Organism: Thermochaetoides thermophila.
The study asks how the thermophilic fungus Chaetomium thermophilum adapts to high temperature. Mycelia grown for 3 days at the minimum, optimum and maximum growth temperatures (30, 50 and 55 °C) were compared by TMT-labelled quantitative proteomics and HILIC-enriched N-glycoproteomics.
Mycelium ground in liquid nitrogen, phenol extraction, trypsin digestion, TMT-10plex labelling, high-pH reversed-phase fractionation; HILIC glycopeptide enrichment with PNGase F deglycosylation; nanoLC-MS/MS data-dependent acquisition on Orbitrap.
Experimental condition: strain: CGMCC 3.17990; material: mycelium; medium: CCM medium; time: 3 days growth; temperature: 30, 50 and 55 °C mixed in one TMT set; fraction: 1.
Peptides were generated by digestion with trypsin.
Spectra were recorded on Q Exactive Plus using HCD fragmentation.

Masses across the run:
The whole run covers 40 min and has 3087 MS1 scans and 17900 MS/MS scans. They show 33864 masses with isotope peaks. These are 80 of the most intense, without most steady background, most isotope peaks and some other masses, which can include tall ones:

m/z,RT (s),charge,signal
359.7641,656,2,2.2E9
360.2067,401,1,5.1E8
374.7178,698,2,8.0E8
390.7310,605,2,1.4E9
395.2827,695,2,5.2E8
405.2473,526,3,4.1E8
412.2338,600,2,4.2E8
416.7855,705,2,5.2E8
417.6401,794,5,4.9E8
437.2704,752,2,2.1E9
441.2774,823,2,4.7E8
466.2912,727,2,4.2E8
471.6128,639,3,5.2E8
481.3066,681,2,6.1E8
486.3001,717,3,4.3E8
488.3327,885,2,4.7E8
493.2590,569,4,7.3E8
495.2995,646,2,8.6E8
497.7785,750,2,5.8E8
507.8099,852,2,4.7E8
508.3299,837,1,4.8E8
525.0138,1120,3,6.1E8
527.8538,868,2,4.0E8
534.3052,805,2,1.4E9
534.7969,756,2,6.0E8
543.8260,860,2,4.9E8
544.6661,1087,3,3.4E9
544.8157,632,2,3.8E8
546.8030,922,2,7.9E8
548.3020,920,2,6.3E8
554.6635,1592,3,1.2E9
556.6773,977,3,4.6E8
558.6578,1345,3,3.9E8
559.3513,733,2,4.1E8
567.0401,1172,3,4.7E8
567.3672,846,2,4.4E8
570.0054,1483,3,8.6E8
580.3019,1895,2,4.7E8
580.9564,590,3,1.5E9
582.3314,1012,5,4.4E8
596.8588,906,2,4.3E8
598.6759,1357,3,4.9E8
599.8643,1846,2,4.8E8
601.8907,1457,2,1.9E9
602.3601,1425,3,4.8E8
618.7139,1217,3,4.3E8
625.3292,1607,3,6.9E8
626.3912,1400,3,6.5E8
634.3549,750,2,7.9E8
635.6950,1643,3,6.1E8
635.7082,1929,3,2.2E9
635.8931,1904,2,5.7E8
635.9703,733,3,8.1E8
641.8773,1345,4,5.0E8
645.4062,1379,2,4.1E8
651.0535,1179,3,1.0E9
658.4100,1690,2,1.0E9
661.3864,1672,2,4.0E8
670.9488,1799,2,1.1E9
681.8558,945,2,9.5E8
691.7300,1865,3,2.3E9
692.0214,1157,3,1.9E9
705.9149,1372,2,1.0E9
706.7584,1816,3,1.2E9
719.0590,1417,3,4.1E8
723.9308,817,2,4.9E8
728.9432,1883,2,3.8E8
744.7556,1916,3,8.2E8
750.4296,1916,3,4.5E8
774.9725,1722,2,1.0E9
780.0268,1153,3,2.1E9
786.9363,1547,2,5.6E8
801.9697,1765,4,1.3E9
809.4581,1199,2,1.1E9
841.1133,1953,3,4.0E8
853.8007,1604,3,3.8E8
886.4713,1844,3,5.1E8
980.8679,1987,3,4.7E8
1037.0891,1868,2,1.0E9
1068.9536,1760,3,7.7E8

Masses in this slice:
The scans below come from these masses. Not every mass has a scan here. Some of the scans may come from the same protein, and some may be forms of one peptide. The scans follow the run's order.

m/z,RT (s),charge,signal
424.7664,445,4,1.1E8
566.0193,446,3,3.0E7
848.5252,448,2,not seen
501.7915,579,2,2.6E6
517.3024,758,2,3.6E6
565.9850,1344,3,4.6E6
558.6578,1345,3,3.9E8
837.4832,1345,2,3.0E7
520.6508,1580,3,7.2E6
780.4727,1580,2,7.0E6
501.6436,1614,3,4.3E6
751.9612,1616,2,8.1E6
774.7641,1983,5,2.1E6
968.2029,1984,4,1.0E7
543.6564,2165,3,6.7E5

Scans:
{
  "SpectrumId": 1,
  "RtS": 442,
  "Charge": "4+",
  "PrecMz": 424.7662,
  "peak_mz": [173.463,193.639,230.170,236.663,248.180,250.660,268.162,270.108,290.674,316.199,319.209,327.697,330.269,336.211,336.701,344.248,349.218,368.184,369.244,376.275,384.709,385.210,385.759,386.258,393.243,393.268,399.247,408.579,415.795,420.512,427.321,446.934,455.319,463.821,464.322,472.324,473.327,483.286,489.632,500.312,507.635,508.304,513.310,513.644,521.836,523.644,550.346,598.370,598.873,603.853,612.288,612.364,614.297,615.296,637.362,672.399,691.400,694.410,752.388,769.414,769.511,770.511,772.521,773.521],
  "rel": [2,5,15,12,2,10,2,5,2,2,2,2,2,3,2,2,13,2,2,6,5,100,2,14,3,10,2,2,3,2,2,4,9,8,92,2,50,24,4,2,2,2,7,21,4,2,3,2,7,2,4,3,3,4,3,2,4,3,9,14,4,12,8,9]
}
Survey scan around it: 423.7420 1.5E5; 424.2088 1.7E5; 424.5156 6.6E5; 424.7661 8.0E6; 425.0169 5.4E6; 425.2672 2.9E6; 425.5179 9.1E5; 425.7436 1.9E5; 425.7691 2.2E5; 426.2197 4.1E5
Explained peaks: 376.275 -> y1 +K(+229.16), 473.327 -> y2 +P, 415.795 -> y3^2 +K(+229.16), 464.322 -> y4^2 +P, 521.836 -> y5^2 +D, 550.346 -> y6^2 +G, 598.873 -> y7^2 +P, 193.639 -> b1^2 +(+229.16)-R, 500.312 -> b2 +N, 250.660 -> b2^2, 327.697 -> b4^2 +PG, 769.414 -> b5 +D, 385.210 -> b5^2, 612.364 -> b7^2 +PK(+229.16), 408.579 -> b7^3, 455.319 -> y2-H2O, 483.286 -> b2-NH3, 290.674 -> b3-NH3^2, 637.362 -> b4-NH3, 752.388 -> b5-NH3, 603.853 -> b7-NH3^2, 420.512 -> precursor-NH3^4, 270.108 -> int PGD, 230.170 -> tag ion
Candidate sequences: {"(+229.16)-RNPGDPK(+229.16)PK(+229.16)": 0.99}

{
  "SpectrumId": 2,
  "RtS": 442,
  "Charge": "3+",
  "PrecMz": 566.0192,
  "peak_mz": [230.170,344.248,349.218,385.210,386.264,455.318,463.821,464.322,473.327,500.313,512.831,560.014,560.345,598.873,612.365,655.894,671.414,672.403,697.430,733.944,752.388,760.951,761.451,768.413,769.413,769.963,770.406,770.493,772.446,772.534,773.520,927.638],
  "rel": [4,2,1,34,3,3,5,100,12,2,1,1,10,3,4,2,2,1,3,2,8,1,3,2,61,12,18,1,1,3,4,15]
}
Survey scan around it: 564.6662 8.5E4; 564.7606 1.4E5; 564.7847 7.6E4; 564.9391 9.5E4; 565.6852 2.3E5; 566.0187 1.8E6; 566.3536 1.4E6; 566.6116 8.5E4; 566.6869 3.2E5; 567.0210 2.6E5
Same neutral mass as scan 1, at another charge and at about the same time. The peaks in common include scan 1's b2, b5, b5^2, b7^2, y2, y4^2 and y7^2.
Explained peaks: 473.327 -> y2 +PK(+229.16), 927.638 -> y4 +PK(+229.16), 464.322 -> y4^2, 598.873 -> y7^2 +PGD, 655.894 -> y8^2 +N, 500.313 -> b2 +(+229.16)-RN, 769.413 -> b5 +PGD, 385.210 -> b5^2, 612.365 -> b7^2 +PK(+229.16), 455.318 -> y2-H2O, 512.831 -> y5-H2O^2, 752.388 -> b5-NH3, 560.014 -> precursor-H2O^3, 560.345 -> precursor-NH3^3, 230.170 -> tag ion
Candidate sequences: {"(+229.16)-RNPGDPK(+229.16)PK(+229.16)": 0.99}

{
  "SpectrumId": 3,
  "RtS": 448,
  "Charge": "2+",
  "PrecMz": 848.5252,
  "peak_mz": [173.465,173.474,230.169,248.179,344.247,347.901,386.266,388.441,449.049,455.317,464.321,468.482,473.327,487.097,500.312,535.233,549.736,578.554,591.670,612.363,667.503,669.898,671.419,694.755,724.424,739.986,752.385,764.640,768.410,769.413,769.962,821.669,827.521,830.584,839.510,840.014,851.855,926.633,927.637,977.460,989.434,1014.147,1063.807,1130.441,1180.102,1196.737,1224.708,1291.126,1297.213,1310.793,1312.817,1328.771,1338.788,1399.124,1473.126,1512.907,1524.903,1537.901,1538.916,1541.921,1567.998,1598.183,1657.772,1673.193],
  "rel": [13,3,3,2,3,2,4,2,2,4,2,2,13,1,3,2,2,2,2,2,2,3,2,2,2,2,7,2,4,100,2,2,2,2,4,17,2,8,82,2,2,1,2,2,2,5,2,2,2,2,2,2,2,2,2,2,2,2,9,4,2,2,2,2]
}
Same neutral mass as scan 2, in a different charge state and at about the same time. The peaks in common include that scan's b2, b5, b7^2, y2, y4 and y4^2.
Explained peaks: 473.327 -> y2 +PK(+229.16), 830.584 -> y3 +K(+229.16), 927.637 -> y4 +P, 464.321 -> y4^2, 1196.737 -> y7 +PGD, 386.266 -> b1 +(+229.16)-R, 500.312 -> b2 +N, 769.413 -> b5 +PGD, 612.363 -> b7^2 +PK(+229.16), 455.317 -> y2-H2O, 752.385 -> b5-NH3, 840.014 -> precursor-NH3^2, 230.169 -> tag ion
Candidate sequences: {"(+229.16)-RNPGDPK(+229.16)PK(+229.16)": 0.99}

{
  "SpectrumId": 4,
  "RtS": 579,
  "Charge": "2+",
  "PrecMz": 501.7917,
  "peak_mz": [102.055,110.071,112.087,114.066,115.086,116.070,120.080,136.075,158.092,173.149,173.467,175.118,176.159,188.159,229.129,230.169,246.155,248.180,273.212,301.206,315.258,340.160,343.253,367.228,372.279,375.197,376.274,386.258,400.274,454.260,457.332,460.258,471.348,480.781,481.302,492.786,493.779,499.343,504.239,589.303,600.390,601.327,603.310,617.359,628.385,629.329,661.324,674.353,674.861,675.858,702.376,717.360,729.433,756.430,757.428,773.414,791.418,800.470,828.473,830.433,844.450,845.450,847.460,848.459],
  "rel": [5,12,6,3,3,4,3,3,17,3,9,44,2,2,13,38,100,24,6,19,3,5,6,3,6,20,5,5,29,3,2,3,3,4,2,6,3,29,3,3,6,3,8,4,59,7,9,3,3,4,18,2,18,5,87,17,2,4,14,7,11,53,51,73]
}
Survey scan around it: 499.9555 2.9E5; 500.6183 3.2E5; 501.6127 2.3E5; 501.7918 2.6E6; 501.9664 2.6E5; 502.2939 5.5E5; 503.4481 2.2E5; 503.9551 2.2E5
Explained peaks: 175.118 -> y1 +R, 246.155 -> y2 +A, 375.197 -> y3 +E, 504.239 -> y4 +E, 603.310 -> y5 +V, 702.376 -> y6 +V, 301.206 -> b1 +(+229.16)-A, 400.274 -> b2 +V, 499.343 -> b3 +V, 628.385 -> b4 +E, 757.428 -> b5 +E, 158.092 -> y1-NH3, 229.129 -> y2-NH3, 273.212 -> a1, 372.279 -> a2, 471.348 -> a3, 600.390 -> a4, 729.433 -> a5, 492.786 -> precursor-H2O^2, 102.055 -> Imm-E, 112.087 -> Imm-R-NH3, 230.169 -> tag ion
Candidate sequences: {"(+229.16)-AVVEEAR": 0.90}

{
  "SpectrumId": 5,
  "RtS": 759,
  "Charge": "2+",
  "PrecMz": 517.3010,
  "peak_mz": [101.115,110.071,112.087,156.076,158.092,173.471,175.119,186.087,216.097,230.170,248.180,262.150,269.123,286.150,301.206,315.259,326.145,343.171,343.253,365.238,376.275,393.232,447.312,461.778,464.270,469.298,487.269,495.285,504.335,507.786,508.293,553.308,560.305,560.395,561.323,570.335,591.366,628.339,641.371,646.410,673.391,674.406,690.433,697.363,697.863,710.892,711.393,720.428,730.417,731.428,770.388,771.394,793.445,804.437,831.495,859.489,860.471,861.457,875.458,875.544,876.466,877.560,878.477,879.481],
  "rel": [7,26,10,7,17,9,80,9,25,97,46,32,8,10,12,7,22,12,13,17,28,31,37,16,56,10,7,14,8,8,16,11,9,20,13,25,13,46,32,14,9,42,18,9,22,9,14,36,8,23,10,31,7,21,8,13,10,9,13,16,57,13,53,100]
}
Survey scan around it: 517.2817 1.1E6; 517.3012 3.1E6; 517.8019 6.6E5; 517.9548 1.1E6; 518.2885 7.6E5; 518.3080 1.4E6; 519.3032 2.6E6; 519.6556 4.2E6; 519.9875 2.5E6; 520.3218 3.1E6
Explained peaks: 175.119 -> y1 +R, 570.335 -> y5, 641.371 -> y6 +A, 393.232 -> b1 +(+229.16)-Y, 464.270 -> b2 +A, 561.323 -> b3 +P, 674.406 -> b4 +I, 731.428 -> b5 +G, 859.489 -> b6 +Q, 158.092 -> y1-NH3, 286.150 -> y2-NH3, 343.171 -> y3-NH3, 553.308 -> y5-NH3, 365.238 -> a1, 646.410 -> a4, 831.495 -> a6, 508.293 -> precursor-H2O^2, 112.087 -> Imm-R-NH3, 230.170 -> tag ion
Candidate sequences: {"(+229.16)-YAPIGQR": 0.99}

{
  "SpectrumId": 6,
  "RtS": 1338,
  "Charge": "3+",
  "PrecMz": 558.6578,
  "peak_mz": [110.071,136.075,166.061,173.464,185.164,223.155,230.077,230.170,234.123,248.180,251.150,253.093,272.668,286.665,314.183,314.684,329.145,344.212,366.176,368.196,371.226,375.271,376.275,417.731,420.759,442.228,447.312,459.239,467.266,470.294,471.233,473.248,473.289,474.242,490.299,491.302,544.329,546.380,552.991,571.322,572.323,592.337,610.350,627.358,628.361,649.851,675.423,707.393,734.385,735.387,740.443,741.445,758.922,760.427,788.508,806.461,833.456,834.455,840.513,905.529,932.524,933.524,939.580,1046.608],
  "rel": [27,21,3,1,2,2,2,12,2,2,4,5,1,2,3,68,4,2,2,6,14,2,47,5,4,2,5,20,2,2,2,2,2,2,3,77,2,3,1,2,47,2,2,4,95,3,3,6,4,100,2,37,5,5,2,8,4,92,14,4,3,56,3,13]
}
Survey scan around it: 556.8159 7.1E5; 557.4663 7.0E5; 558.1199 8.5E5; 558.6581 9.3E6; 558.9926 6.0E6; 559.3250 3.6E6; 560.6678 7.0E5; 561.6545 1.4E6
Explained peaks: 376.275 -> y1 +K(+229.16), 491.302 -> y2 +D, 628.361 -> y3 +H, 314.684 -> y3^2, 741.445 -> y4 +I, 371.226 -> y4^2, 840.513 -> y5 +V, 420.759 -> y5^2, 939.580 -> y6 +V, 470.294 -> y6^2, 344.212 -> b1 +(+229.16)-N, 459.239 -> b2 +D, 572.323 -> b3 +L, 735.387 -> b4 +Y, 834.455 -> b5 +V, 933.524 -> b6 +V, 1046.608 -> b7 +I, 592.337 -> b8^2 +H, 649.851 -> b9^2 +D, 473.289 -> y2-H2O, 610.350 -> y3-H2O, 544.329 -> a3, 707.393 -> a4, 806.461 -> a5, 905.529 -> a6, 223.155 -> int IH-CO, 251.150 -> int IH, 253.093 -> int HD, 366.176 -> int IHD, 110.071 -> Imm-H, 136.075 -> Imm-Y, 230.170 -> tag ion
Candidate sequences: {"(+229.16)-NDLYVVIHDK(+229.16)": 0.99}

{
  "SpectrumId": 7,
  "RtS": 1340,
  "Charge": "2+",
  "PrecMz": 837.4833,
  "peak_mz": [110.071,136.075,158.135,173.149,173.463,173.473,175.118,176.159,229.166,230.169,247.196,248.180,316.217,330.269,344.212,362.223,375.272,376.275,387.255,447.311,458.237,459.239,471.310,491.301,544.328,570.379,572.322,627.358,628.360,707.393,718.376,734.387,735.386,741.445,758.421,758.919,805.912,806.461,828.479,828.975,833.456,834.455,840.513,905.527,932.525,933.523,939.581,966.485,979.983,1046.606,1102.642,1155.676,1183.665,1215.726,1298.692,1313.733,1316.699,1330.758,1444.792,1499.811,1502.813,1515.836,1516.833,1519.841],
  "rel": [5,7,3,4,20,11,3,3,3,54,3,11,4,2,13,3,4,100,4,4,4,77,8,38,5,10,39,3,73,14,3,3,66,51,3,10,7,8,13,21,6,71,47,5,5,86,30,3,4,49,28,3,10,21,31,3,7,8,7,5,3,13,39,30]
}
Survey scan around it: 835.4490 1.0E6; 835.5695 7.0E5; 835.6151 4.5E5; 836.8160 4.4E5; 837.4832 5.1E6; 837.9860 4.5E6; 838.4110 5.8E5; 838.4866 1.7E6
The same neutral mass as scan 6, in a different charge state and at about the same time. Shared peaks include scan 6's b6, b7, y1, y2, y3, y4, y5 and y6.
Explained peaks: 376.275 -> y1 +K(+229.16), 491.301 -> y2 +D, 628.360 -> y3 +H, 741.445 -> y4 +I, 840.513 -> y5 +V, 939.581 -> y6 +V, 1102.642 -> y7 +Y, 1215.726 -> y8 +L, 1330.758 -> y9 +D, 344.212 -> b1 +(+229.16)-N, 459.239 -> b2 +D, 572.322 -> b3 +L, 735.386 -> b4 +Y, 834.455 -> b5 +V, 933.523 -> b6 +V, 1046.606 -> b7 +I, 1183.665 -> b8 +H, 1298.692 -> b9 +D, 1313.733 -> y9-NH3, 316.217 -> a1, 544.328 -> a3, 707.393 -> a4, 806.461 -> a5, 905.527 -> a6, 1155.676 -> a8, 828.479 -> precursor-H2O^2, 828.975 -> precursor-NH3^2, 110.071 -> Imm-H, 136.075 -> Imm-Y, 230.169 -> tag ion
Candidate sequences: {"(+229.16)-NDLYVVIHDK(+229.16)": 0.99}

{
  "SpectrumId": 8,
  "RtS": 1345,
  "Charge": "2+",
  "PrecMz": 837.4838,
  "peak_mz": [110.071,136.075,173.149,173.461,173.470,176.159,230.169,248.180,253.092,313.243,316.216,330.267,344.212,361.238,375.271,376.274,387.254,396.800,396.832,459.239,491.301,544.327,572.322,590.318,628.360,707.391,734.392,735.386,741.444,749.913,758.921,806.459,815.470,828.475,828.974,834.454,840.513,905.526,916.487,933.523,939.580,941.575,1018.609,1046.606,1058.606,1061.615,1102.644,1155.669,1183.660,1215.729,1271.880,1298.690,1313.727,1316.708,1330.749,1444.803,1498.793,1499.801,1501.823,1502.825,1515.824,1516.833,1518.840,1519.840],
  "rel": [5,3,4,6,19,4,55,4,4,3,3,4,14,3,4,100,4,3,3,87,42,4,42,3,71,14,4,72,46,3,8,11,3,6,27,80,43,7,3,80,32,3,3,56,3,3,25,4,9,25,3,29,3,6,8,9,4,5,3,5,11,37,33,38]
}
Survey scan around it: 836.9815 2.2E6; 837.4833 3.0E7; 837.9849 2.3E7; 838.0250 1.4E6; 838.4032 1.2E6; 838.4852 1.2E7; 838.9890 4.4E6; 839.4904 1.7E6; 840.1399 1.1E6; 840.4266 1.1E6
The same precursor as scan 7 and at about the same time. The peaks in common include that scan's y2, y3, y4, y5, y6, y7, y8 and y9.
Explained peaks: 376.274 -> y1 +K(+229.16), 491.301 -> y2 +D, 628.360 -> y3 +H, 741.444 -> y4 +I, 840.513 -> y5 +V, 939.580 -> y6 +V, 1102.644 -> y7 +Y, 1215.729 -> y8 +L, 1330.749 -> y9 +D, 344.212 -> b1 +(+229.16)-N, 459.239 -> b2 +D, 572.322 -> b3 +L, 735.386 -> b4 +Y, 834.454 -> b5 +V, 933.523 -> b6 +V, 1046.606 -> b7 +I, 1183.660 -> b8 +H, 1298.690 -> b9 +D, 1313.727 -> y9-NH3, 916.487 -> b6-NH3, 316.216 -> a1, 544.327 -> a3, 707.391 -> a4, 806.459 -> a5, 905.526 -> a6, 1018.609 -> a7, 1155.669 -> a8, 828.475 -> precursor-H2O^2, 828.974 -> precursor-NH3^2, 253.092 -> int HD, 110.071 -> Imm-H, 136.075 -> Imm-Y, 230.169 -> tag ion
Candidate sequences: {"(+229.16)-NDLYVVIHDK(+229.16)": 0.99}

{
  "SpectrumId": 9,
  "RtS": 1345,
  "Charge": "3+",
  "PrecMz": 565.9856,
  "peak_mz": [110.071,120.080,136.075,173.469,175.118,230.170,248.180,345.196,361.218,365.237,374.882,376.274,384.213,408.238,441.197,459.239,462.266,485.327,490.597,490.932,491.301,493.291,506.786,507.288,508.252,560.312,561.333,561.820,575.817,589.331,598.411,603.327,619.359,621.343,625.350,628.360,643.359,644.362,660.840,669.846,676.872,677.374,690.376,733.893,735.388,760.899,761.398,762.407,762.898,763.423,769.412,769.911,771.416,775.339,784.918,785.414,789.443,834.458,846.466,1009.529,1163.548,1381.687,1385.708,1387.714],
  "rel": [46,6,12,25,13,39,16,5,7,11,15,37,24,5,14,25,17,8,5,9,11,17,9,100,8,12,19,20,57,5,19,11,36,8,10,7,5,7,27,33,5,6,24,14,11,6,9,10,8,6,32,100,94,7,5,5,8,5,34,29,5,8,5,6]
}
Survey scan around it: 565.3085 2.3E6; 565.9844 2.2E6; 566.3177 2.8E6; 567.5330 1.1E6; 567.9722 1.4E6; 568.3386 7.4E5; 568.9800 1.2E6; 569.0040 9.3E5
Explained peaks: none made
Candidate sequences: no confident match

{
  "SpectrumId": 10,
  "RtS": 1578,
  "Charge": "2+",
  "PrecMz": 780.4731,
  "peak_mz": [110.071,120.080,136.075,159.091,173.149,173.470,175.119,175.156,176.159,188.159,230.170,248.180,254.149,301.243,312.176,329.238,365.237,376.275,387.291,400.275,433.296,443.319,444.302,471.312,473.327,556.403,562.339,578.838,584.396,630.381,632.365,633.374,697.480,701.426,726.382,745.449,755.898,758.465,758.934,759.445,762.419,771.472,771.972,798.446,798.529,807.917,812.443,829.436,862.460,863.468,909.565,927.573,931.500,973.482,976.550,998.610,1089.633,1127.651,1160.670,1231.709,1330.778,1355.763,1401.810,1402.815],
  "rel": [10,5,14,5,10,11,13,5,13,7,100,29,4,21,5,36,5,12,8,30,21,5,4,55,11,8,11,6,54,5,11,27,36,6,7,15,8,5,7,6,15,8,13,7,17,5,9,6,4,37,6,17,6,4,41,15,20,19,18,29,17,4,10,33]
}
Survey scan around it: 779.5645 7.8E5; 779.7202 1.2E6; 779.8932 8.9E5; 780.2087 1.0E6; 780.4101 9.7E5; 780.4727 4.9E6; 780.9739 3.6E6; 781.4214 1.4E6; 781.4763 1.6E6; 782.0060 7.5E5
Explained peaks: 376.275 -> y1 +K(+229.16), 562.339 -> y2 +E(+57.02), 633.374 -> y3 +A, 762.419 -> y4 +E, 863.468 -> y5 +T, 976.550 -> y6 +L, 1089.633 -> y7 +I, 1160.670 -> y8 +A, 1231.709 -> y9 +A, 329.238 -> b1 +(+229.16)-V, 400.275 -> b2 +A, 471.312 -> b3 +A, 584.396 -> b4 +I, 697.480 -> b5 +L, 798.529 -> b6 +T, 927.573 -> b7 +E, 998.610 -> b8 +A, 909.565 -> b7-H2O, 301.243 -> a1, 443.319 -> a3, 556.403 -> a4, 771.472 -> precursor-H2O^2, 230.170 -> tag ion, 771.972 -> precursor-H2O^2 isotope
Candidate sequences: {"(+229.16)-VAAILTEAE(+57.02)K(+229.16)": 0.90}

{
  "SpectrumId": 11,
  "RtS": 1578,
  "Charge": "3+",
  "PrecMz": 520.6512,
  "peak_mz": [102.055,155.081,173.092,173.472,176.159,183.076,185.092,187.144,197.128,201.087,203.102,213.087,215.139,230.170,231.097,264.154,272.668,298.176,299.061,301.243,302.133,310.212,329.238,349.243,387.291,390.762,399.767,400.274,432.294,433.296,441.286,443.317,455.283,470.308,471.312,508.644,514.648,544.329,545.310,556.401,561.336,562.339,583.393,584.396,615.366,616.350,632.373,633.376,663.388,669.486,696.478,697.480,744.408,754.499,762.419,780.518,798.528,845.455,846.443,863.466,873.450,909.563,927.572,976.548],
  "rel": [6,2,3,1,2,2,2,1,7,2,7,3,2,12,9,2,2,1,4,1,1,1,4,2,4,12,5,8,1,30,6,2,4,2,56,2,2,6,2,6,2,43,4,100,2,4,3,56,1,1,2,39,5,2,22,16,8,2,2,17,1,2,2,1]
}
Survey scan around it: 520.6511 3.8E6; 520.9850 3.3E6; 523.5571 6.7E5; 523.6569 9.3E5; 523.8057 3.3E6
The same neutral mass as scan 10, in a different charge state and at about the same time. Recurring here: scan 10's b5, b6, b7, y2, y3, y4, y5 and y6.
Explained peaks: 562.339 -> y2 +E(+57.02)K(+229.16), 633.376 -> y3 +A, 762.419 -> y4 +E, 863.466 -> y5 +T, 976.548 -> y6 +L, 329.238 -> b1 +(+229.16)-V, 400.274 -> b2 +A, 471.312 -> b3 +A, 584.396 -> b4 +I, 697.480 -> b5 +L, 798.528 -> b6 +T, 927.572 -> b7 +E, 544.329 -> y2-H2O, 545.310 -> y2-NH3, 272.668 -> y2-H2O^2, 615.366 -> y3-H2O, 744.408 -> y4-H2O, 845.455 -> y5-H2O, 846.443 -> y5-NH3, 780.518 -> b6-H2O, 909.563 -> b7-H2O, 301.243 -> a1, 443.317 -> a3, 556.401 -> a4, 669.486 -> a5, 514.648 -> precursor-H2O^3, 173.092 -> int EA-CO, 183.076 -> int EA-H2O, 187.144 -> int LT-CO, 197.128 -> int LT-H2O, 201.087 -> int EA, 203.102 -> int TE-CO, 213.087 -> int TE-H2O, 215.139 -> int LT, 231.097 -> int TE, 302.133 -> int TEA, 102.055 -> Imm-E, 230.170 -> tag ion
Candidate sequences: {"(+229.16)-VAAILTEAE(+57.02)K(+229.16)": 0.90}

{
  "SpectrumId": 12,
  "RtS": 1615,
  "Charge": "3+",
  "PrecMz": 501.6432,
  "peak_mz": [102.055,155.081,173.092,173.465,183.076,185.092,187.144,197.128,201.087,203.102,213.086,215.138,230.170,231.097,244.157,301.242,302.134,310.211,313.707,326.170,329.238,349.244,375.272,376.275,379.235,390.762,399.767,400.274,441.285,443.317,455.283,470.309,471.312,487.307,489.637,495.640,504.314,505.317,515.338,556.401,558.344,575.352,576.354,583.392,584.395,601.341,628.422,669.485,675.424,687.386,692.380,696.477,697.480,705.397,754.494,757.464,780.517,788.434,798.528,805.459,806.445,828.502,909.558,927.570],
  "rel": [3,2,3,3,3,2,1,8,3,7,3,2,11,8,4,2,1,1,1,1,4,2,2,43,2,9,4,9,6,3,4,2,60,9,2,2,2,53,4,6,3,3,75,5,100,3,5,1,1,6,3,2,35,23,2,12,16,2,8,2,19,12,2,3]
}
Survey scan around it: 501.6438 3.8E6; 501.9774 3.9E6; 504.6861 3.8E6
Compared with scan 10, the neutral mass is about 57.02 Da lighter. The peaks in common include scan 10's b1, b2, b3, b4, b5, b6, b7 and y1. Shifted by that mass: scan 10's y2 to 505.317, y3 to 576.354, y4 to 705.397, y5 to 806.445.
Explained peaks: 376.275 -> y1 +K(+229.16), 505.317 -> y2 +E, 576.354 -> y3 +A, 705.397 -> y4 +E, 806.445 -> y5 +T, 329.238 -> b1 +(+229.16)-V, 400.274 -> b2 +A, 471.312 -> b3 +A, 584.395 -> b4 +I, 697.480 -> b5 +L, 798.528 -> b6 +T, 927.570 -> b7 +E, 487.307 -> y2-H2O, 244.157 -> y2-H2O^2, 558.344 -> y3-H2O, 687.386 -> y4-H2O, 788.434 -> y5-H2O, 780.517 -> b6-H2O, 909.558 -> b7-H2O, 301.242 -> a1, 443.317 -> a3, 556.401 -> a4, 669.485 -> a5, 495.640 -> precursor-H2O^3, 173.092 -> int EA-CO, 183.076 -> int EA-H2O, 187.144 -> int LT-CO, 197.128 -> int LT-H2O, 201.087 -> int EA, 203.102 -> int TE-CO, 213.086 -> int TE-H2O, 215.138 -> int LT, 231.097 -> int TE, 302.134 -> int TEA, 102.055 -> Imm-E, 230.170 -> tag ion
Candidate sequences: {"(+229.16)-VAAILTEAEK(+229.16)": 0.99}

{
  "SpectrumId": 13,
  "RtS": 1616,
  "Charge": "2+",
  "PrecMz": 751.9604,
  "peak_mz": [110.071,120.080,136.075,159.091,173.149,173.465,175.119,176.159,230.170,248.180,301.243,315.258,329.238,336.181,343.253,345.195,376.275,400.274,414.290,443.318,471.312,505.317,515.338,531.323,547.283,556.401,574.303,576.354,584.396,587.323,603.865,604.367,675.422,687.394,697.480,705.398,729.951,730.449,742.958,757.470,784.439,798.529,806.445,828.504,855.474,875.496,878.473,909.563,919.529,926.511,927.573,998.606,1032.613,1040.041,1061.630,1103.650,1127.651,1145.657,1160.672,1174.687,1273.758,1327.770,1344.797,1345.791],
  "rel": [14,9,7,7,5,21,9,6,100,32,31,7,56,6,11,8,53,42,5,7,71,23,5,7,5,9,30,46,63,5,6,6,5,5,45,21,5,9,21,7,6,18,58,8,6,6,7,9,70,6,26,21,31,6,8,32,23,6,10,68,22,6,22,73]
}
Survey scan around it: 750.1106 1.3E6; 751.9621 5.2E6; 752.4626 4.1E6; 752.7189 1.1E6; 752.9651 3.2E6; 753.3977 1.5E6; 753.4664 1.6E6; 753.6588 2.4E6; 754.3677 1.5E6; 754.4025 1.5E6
The same neutral mass as scan 12, in a different charge state and at about the same time. Recurring here: that scan's b5, b6, b7, y1, y2, y3, y4 and y5.
Explained peaks: 376.275 -> y1 +K(+229.16), 505.317 -> y2 +E, 576.354 -> y3 +A, 705.398 -> y4 +E, 806.445 -> y5 +T, 919.529 -> y6 +L, 1032.613 -> y7 +I, 1103.650 -> y8 +A, 1174.687 -> y9 +A, 329.238 -> b1 +(+229.16)-V, 400.274 -> b2 +A, 471.312 -> b3 +A, 584.396 -> b4 +I, 697.480 -> b5 +L, 798.529 -> b6 +T, 927.573 -> b7 +E, 998.606 -> b8 +A, 1127.651 -> b9 +E, 909.563 -> b7-H2O, 301.243 -> a1, 443.318 -> a3, 556.401 -> a4, 742.958 -> precursor-H2O^2, 230.170 -> tag ion
Candidate sequences: {"(+229.16)-VAAILTEAEK(+229.16)": 0.99}

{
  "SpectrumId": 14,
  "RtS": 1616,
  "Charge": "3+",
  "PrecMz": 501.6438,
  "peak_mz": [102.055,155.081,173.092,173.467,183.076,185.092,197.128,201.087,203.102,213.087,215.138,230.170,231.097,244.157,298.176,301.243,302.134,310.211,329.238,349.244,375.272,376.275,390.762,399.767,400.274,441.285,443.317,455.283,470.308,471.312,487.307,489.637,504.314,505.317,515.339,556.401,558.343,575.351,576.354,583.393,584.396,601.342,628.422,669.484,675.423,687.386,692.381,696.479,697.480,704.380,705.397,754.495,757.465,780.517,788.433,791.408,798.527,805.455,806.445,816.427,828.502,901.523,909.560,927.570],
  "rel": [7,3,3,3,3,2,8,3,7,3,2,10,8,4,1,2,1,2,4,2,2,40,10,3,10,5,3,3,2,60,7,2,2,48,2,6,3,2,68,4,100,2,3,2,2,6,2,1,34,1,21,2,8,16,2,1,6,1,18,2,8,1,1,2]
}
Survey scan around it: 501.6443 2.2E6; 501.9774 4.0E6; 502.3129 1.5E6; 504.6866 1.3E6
The same precursor as scan 12 and at about the same time. Recurring here: scan 12's b5, b6, b7, y1, y2, y3, y4 and y5.
Explained peaks: 376.275 -> y1 +K(+229.16), 505.317 -> y2 +E, 576.354 -> y3 +A, 705.397 -> y4 +E, 806.445 -> y5 +T, 329.238 -> b1 +(+229.16)-V, 400.274 -> b2 +A, 471.312 -> b3 +A, 584.396 -> b4 +I, 697.480 -> b5 +L, 798.527 -> b6 +T, 927.570 -> b7 +E, 487.307 -> y2-H2O, 244.157 -> y2-H2O^2, 558.343 -> y3-H2O, 687.386 -> y4-H2O, 788.433 -> y5-H2O, 901.523 -> y6-H2O, 780.517 -> b6-H2O, 909.560 -> b7-H2O, 301.243 -> a1, 443.317 -> a3, 556.401 -> a4, 669.484 -> a5, 173.092 -> int EA-CO, 183.076 -> int EA-H2O, 197.128 -> int LT-H2O, 201.087 -> int EA, 203.102 -> int TE-CO, 213.087 -> int TE-H2O, 215.138 -> int LT, 231.097 -> int TE, 302.134 -> int TEA, 102.055 -> Imm-E, 230.170 -> tag ion
Candidate sequences: {"(+229.16)-VAAILTEAEK(+229.16)": 0.99}

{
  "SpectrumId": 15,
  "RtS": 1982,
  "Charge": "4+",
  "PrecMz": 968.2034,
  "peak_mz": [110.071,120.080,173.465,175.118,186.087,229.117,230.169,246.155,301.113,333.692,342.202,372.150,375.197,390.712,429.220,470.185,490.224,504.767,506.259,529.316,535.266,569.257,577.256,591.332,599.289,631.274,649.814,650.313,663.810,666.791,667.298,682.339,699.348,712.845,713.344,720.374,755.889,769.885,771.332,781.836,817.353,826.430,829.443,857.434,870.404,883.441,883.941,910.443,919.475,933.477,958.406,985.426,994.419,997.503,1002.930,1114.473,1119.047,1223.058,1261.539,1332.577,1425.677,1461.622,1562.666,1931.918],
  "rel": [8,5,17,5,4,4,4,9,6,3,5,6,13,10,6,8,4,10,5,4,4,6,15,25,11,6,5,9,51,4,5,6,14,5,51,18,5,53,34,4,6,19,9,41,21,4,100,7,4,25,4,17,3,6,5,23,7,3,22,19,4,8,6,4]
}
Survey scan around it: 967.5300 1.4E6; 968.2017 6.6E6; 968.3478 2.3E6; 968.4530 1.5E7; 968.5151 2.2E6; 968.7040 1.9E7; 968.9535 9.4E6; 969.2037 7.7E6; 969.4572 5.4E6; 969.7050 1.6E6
Explained peaks: 175.118 -> y1 +R, 246.155 -> y2 +A, 375.197 -> y3 +E, 490.224 -> y4 +D, 577.256 -> y5 +S, 771.332 -> y7 +GH, 870.404 -> y8 +V, 985.426 -> y9 +D, 1114.473 -> y10 +E, 1261.539 -> y11 +F, 631.274 -> y11^2, 1332.577 -> y12 +A, 666.791 -> y12^2, 1461.622 -> y13 +E, 1562.666 -> y14 +T, 781.836 -> y14^2, 817.353 -> y15^2 +A, 1002.930 -> y19^2, 1223.058 -> y23^2, 591.332 -> b3 +(+229.16)-FVD, 720.374 -> b4 +E, 857.434 -> b5 +H, 429.220 -> b5^2, 506.259 -> b7^2 +PG, 599.289 -> b9^2 +GE, 663.810 -> b10^2 +E, 1425.677 -> b11 +V, 713.344 -> b11^2, 769.885 -> b12^2 +L, 826.430 -> b13^2 +L, 883.941 -> b14^2 +D, 933.477 -> b15^2 +V, 997.503 -> b17^2 +AG, 1119.047 -> b19^2 +QD, 958.406 -> y18-H2O^2, 994.419 -> y19-NH3^2, 829.443 -> a5, 186.087 -> int GQ, 229.117 -> int EV, 301.113 -> int GQD, 342.202 -> int EVL, 372.150 -> int AGQD, 470.185 -> int PGGEE, 569.257 -> int PGGEEV, 110.071 -> Imm-H, 120.080 -> Imm-F, 230.169 -> tag ion, 667.298 -> y12^2 isotope
Candidate sequences: {"(+229.16)-FVDEHPGGEEVLLDVAGQDATEAFEDVGHSDEAR": 0.99}

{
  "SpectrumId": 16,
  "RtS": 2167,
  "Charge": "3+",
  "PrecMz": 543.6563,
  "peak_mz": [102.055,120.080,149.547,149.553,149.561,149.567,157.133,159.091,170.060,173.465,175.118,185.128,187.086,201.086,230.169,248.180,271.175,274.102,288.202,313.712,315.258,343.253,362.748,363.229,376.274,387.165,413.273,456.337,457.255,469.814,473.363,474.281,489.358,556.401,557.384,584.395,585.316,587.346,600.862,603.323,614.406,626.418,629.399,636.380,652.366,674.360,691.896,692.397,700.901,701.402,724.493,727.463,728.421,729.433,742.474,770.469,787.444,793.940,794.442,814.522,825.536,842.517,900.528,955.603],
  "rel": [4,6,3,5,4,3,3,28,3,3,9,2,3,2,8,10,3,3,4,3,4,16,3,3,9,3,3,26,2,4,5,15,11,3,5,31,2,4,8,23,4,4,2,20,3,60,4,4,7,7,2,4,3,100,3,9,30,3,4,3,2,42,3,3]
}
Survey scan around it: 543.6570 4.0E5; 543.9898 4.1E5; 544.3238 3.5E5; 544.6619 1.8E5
Explained peaks: 175.118 -> y1 +R, 288.202 -> y2 +L, 474.281 -> y3 +W, 603.323 -> y4 +E, 674.360 -> y5 +A, 787.444 -> y6 +L, 900.528 -> y7 +I, 343.253 -> b1 +(+229.16)-I, 456.337 -> b2 +I, 557.384 -> b3 +T, 614.406 -> b4 +G, 729.433 -> b5 +D, 842.517 -> b6 +I, 955.603 -> b7 +L, 271.175 -> y2-NH3, 457.255 -> y3-NH3, 585.316 -> y4-H2O, 315.258 -> a1, 814.522 -> a6, 157.133 -> int LA-CO, 185.128 -> int LA, 201.086 -> int AE, 274.102 -> int TGD, 387.165 -> int AEW, 102.055 -> Imm-E, 159.091 -> Imm-W, 230.169 -> tag ion
Candidate sequences: {"(+229.16)-IITGDILAEWLR": 0.99}

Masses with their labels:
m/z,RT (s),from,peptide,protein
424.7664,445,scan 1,(+229.16)-RNPGDPK(+229.16)PK(+229.16),Putative membrane bound hemoprotein (G0SA93)
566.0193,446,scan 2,(+229.16)-RNPGDPK(+229.16)PK(+229.16),Putative membrane bound hemoprotein (G0SA93)
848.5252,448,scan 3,(+229.16)-RNPGDPK(+229.16)PK(+229.16),Putative membrane bound hemoprotein (G0SA93)
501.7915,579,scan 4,(+229.16)-AVVEEAR,MICOS complex subunit MIC12 (G0SDJ0)
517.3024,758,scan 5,(+229.16)-YAPIGQR,MICOS complex subunit MIC12 (G0SDJ0)
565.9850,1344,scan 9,unlabelled,-
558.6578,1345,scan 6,(+229.16)-NDLYVVIHDK(+229.16),Putative membrane bound hemoprotein (G0SA93)
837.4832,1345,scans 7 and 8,(+229.16)-NDLYVVIHDK(+229.16),Putative membrane bound hemoprotein (G0SA93)
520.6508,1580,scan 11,(+229.16)-VAAILTEAE(+57.02)K(+229.16),Profilin (G0S593)
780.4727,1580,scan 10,(+229.16)-VAAILTEAE(+57.02)K(+229.16),Profilin (G0S593)
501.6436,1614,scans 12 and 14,(+229.16)-VAAILTEAEK(+229.16),Profilin (G0S593)
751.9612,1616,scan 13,(+229.16)-VAAILTEAEK(+229.16),Profilin (G0S593)
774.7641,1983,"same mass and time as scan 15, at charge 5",(+229.16)-FVDEHPGGEEVLLDVAGQDATEAFEDVGHSDEAR,Putative membrane bound hemoprotein (G0SA93)
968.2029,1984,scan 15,(+229.16)-FVDEHPGGEEVLLDVAGQDATEAFEDVGHSDEAR,Putative membrane bound hemoprotein (G0SA93)
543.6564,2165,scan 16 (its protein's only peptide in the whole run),(+229.16)-IITGDILAEWLR,DUF1237 domain-containing protein (G0S635) (rests on one peptide)

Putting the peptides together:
- Scans 1, 2, 3, 6, 7, 8 and 15: 3 peptides of Putative membrane bound hemoprotein (CTHT_0041440, G0SA93, Chaetomium thermophilum). These scans cover residues 17-26, 33-66 and 79-87 of its 136 residues.
- Scans 4 and 5: 2 peptides of MICOS complex subunit MIC12 (CTHT_0051960, G0SDJ0, Chaetomium thermophilum). These scans cover residues 215-221 and 314-320 of its 328 residues.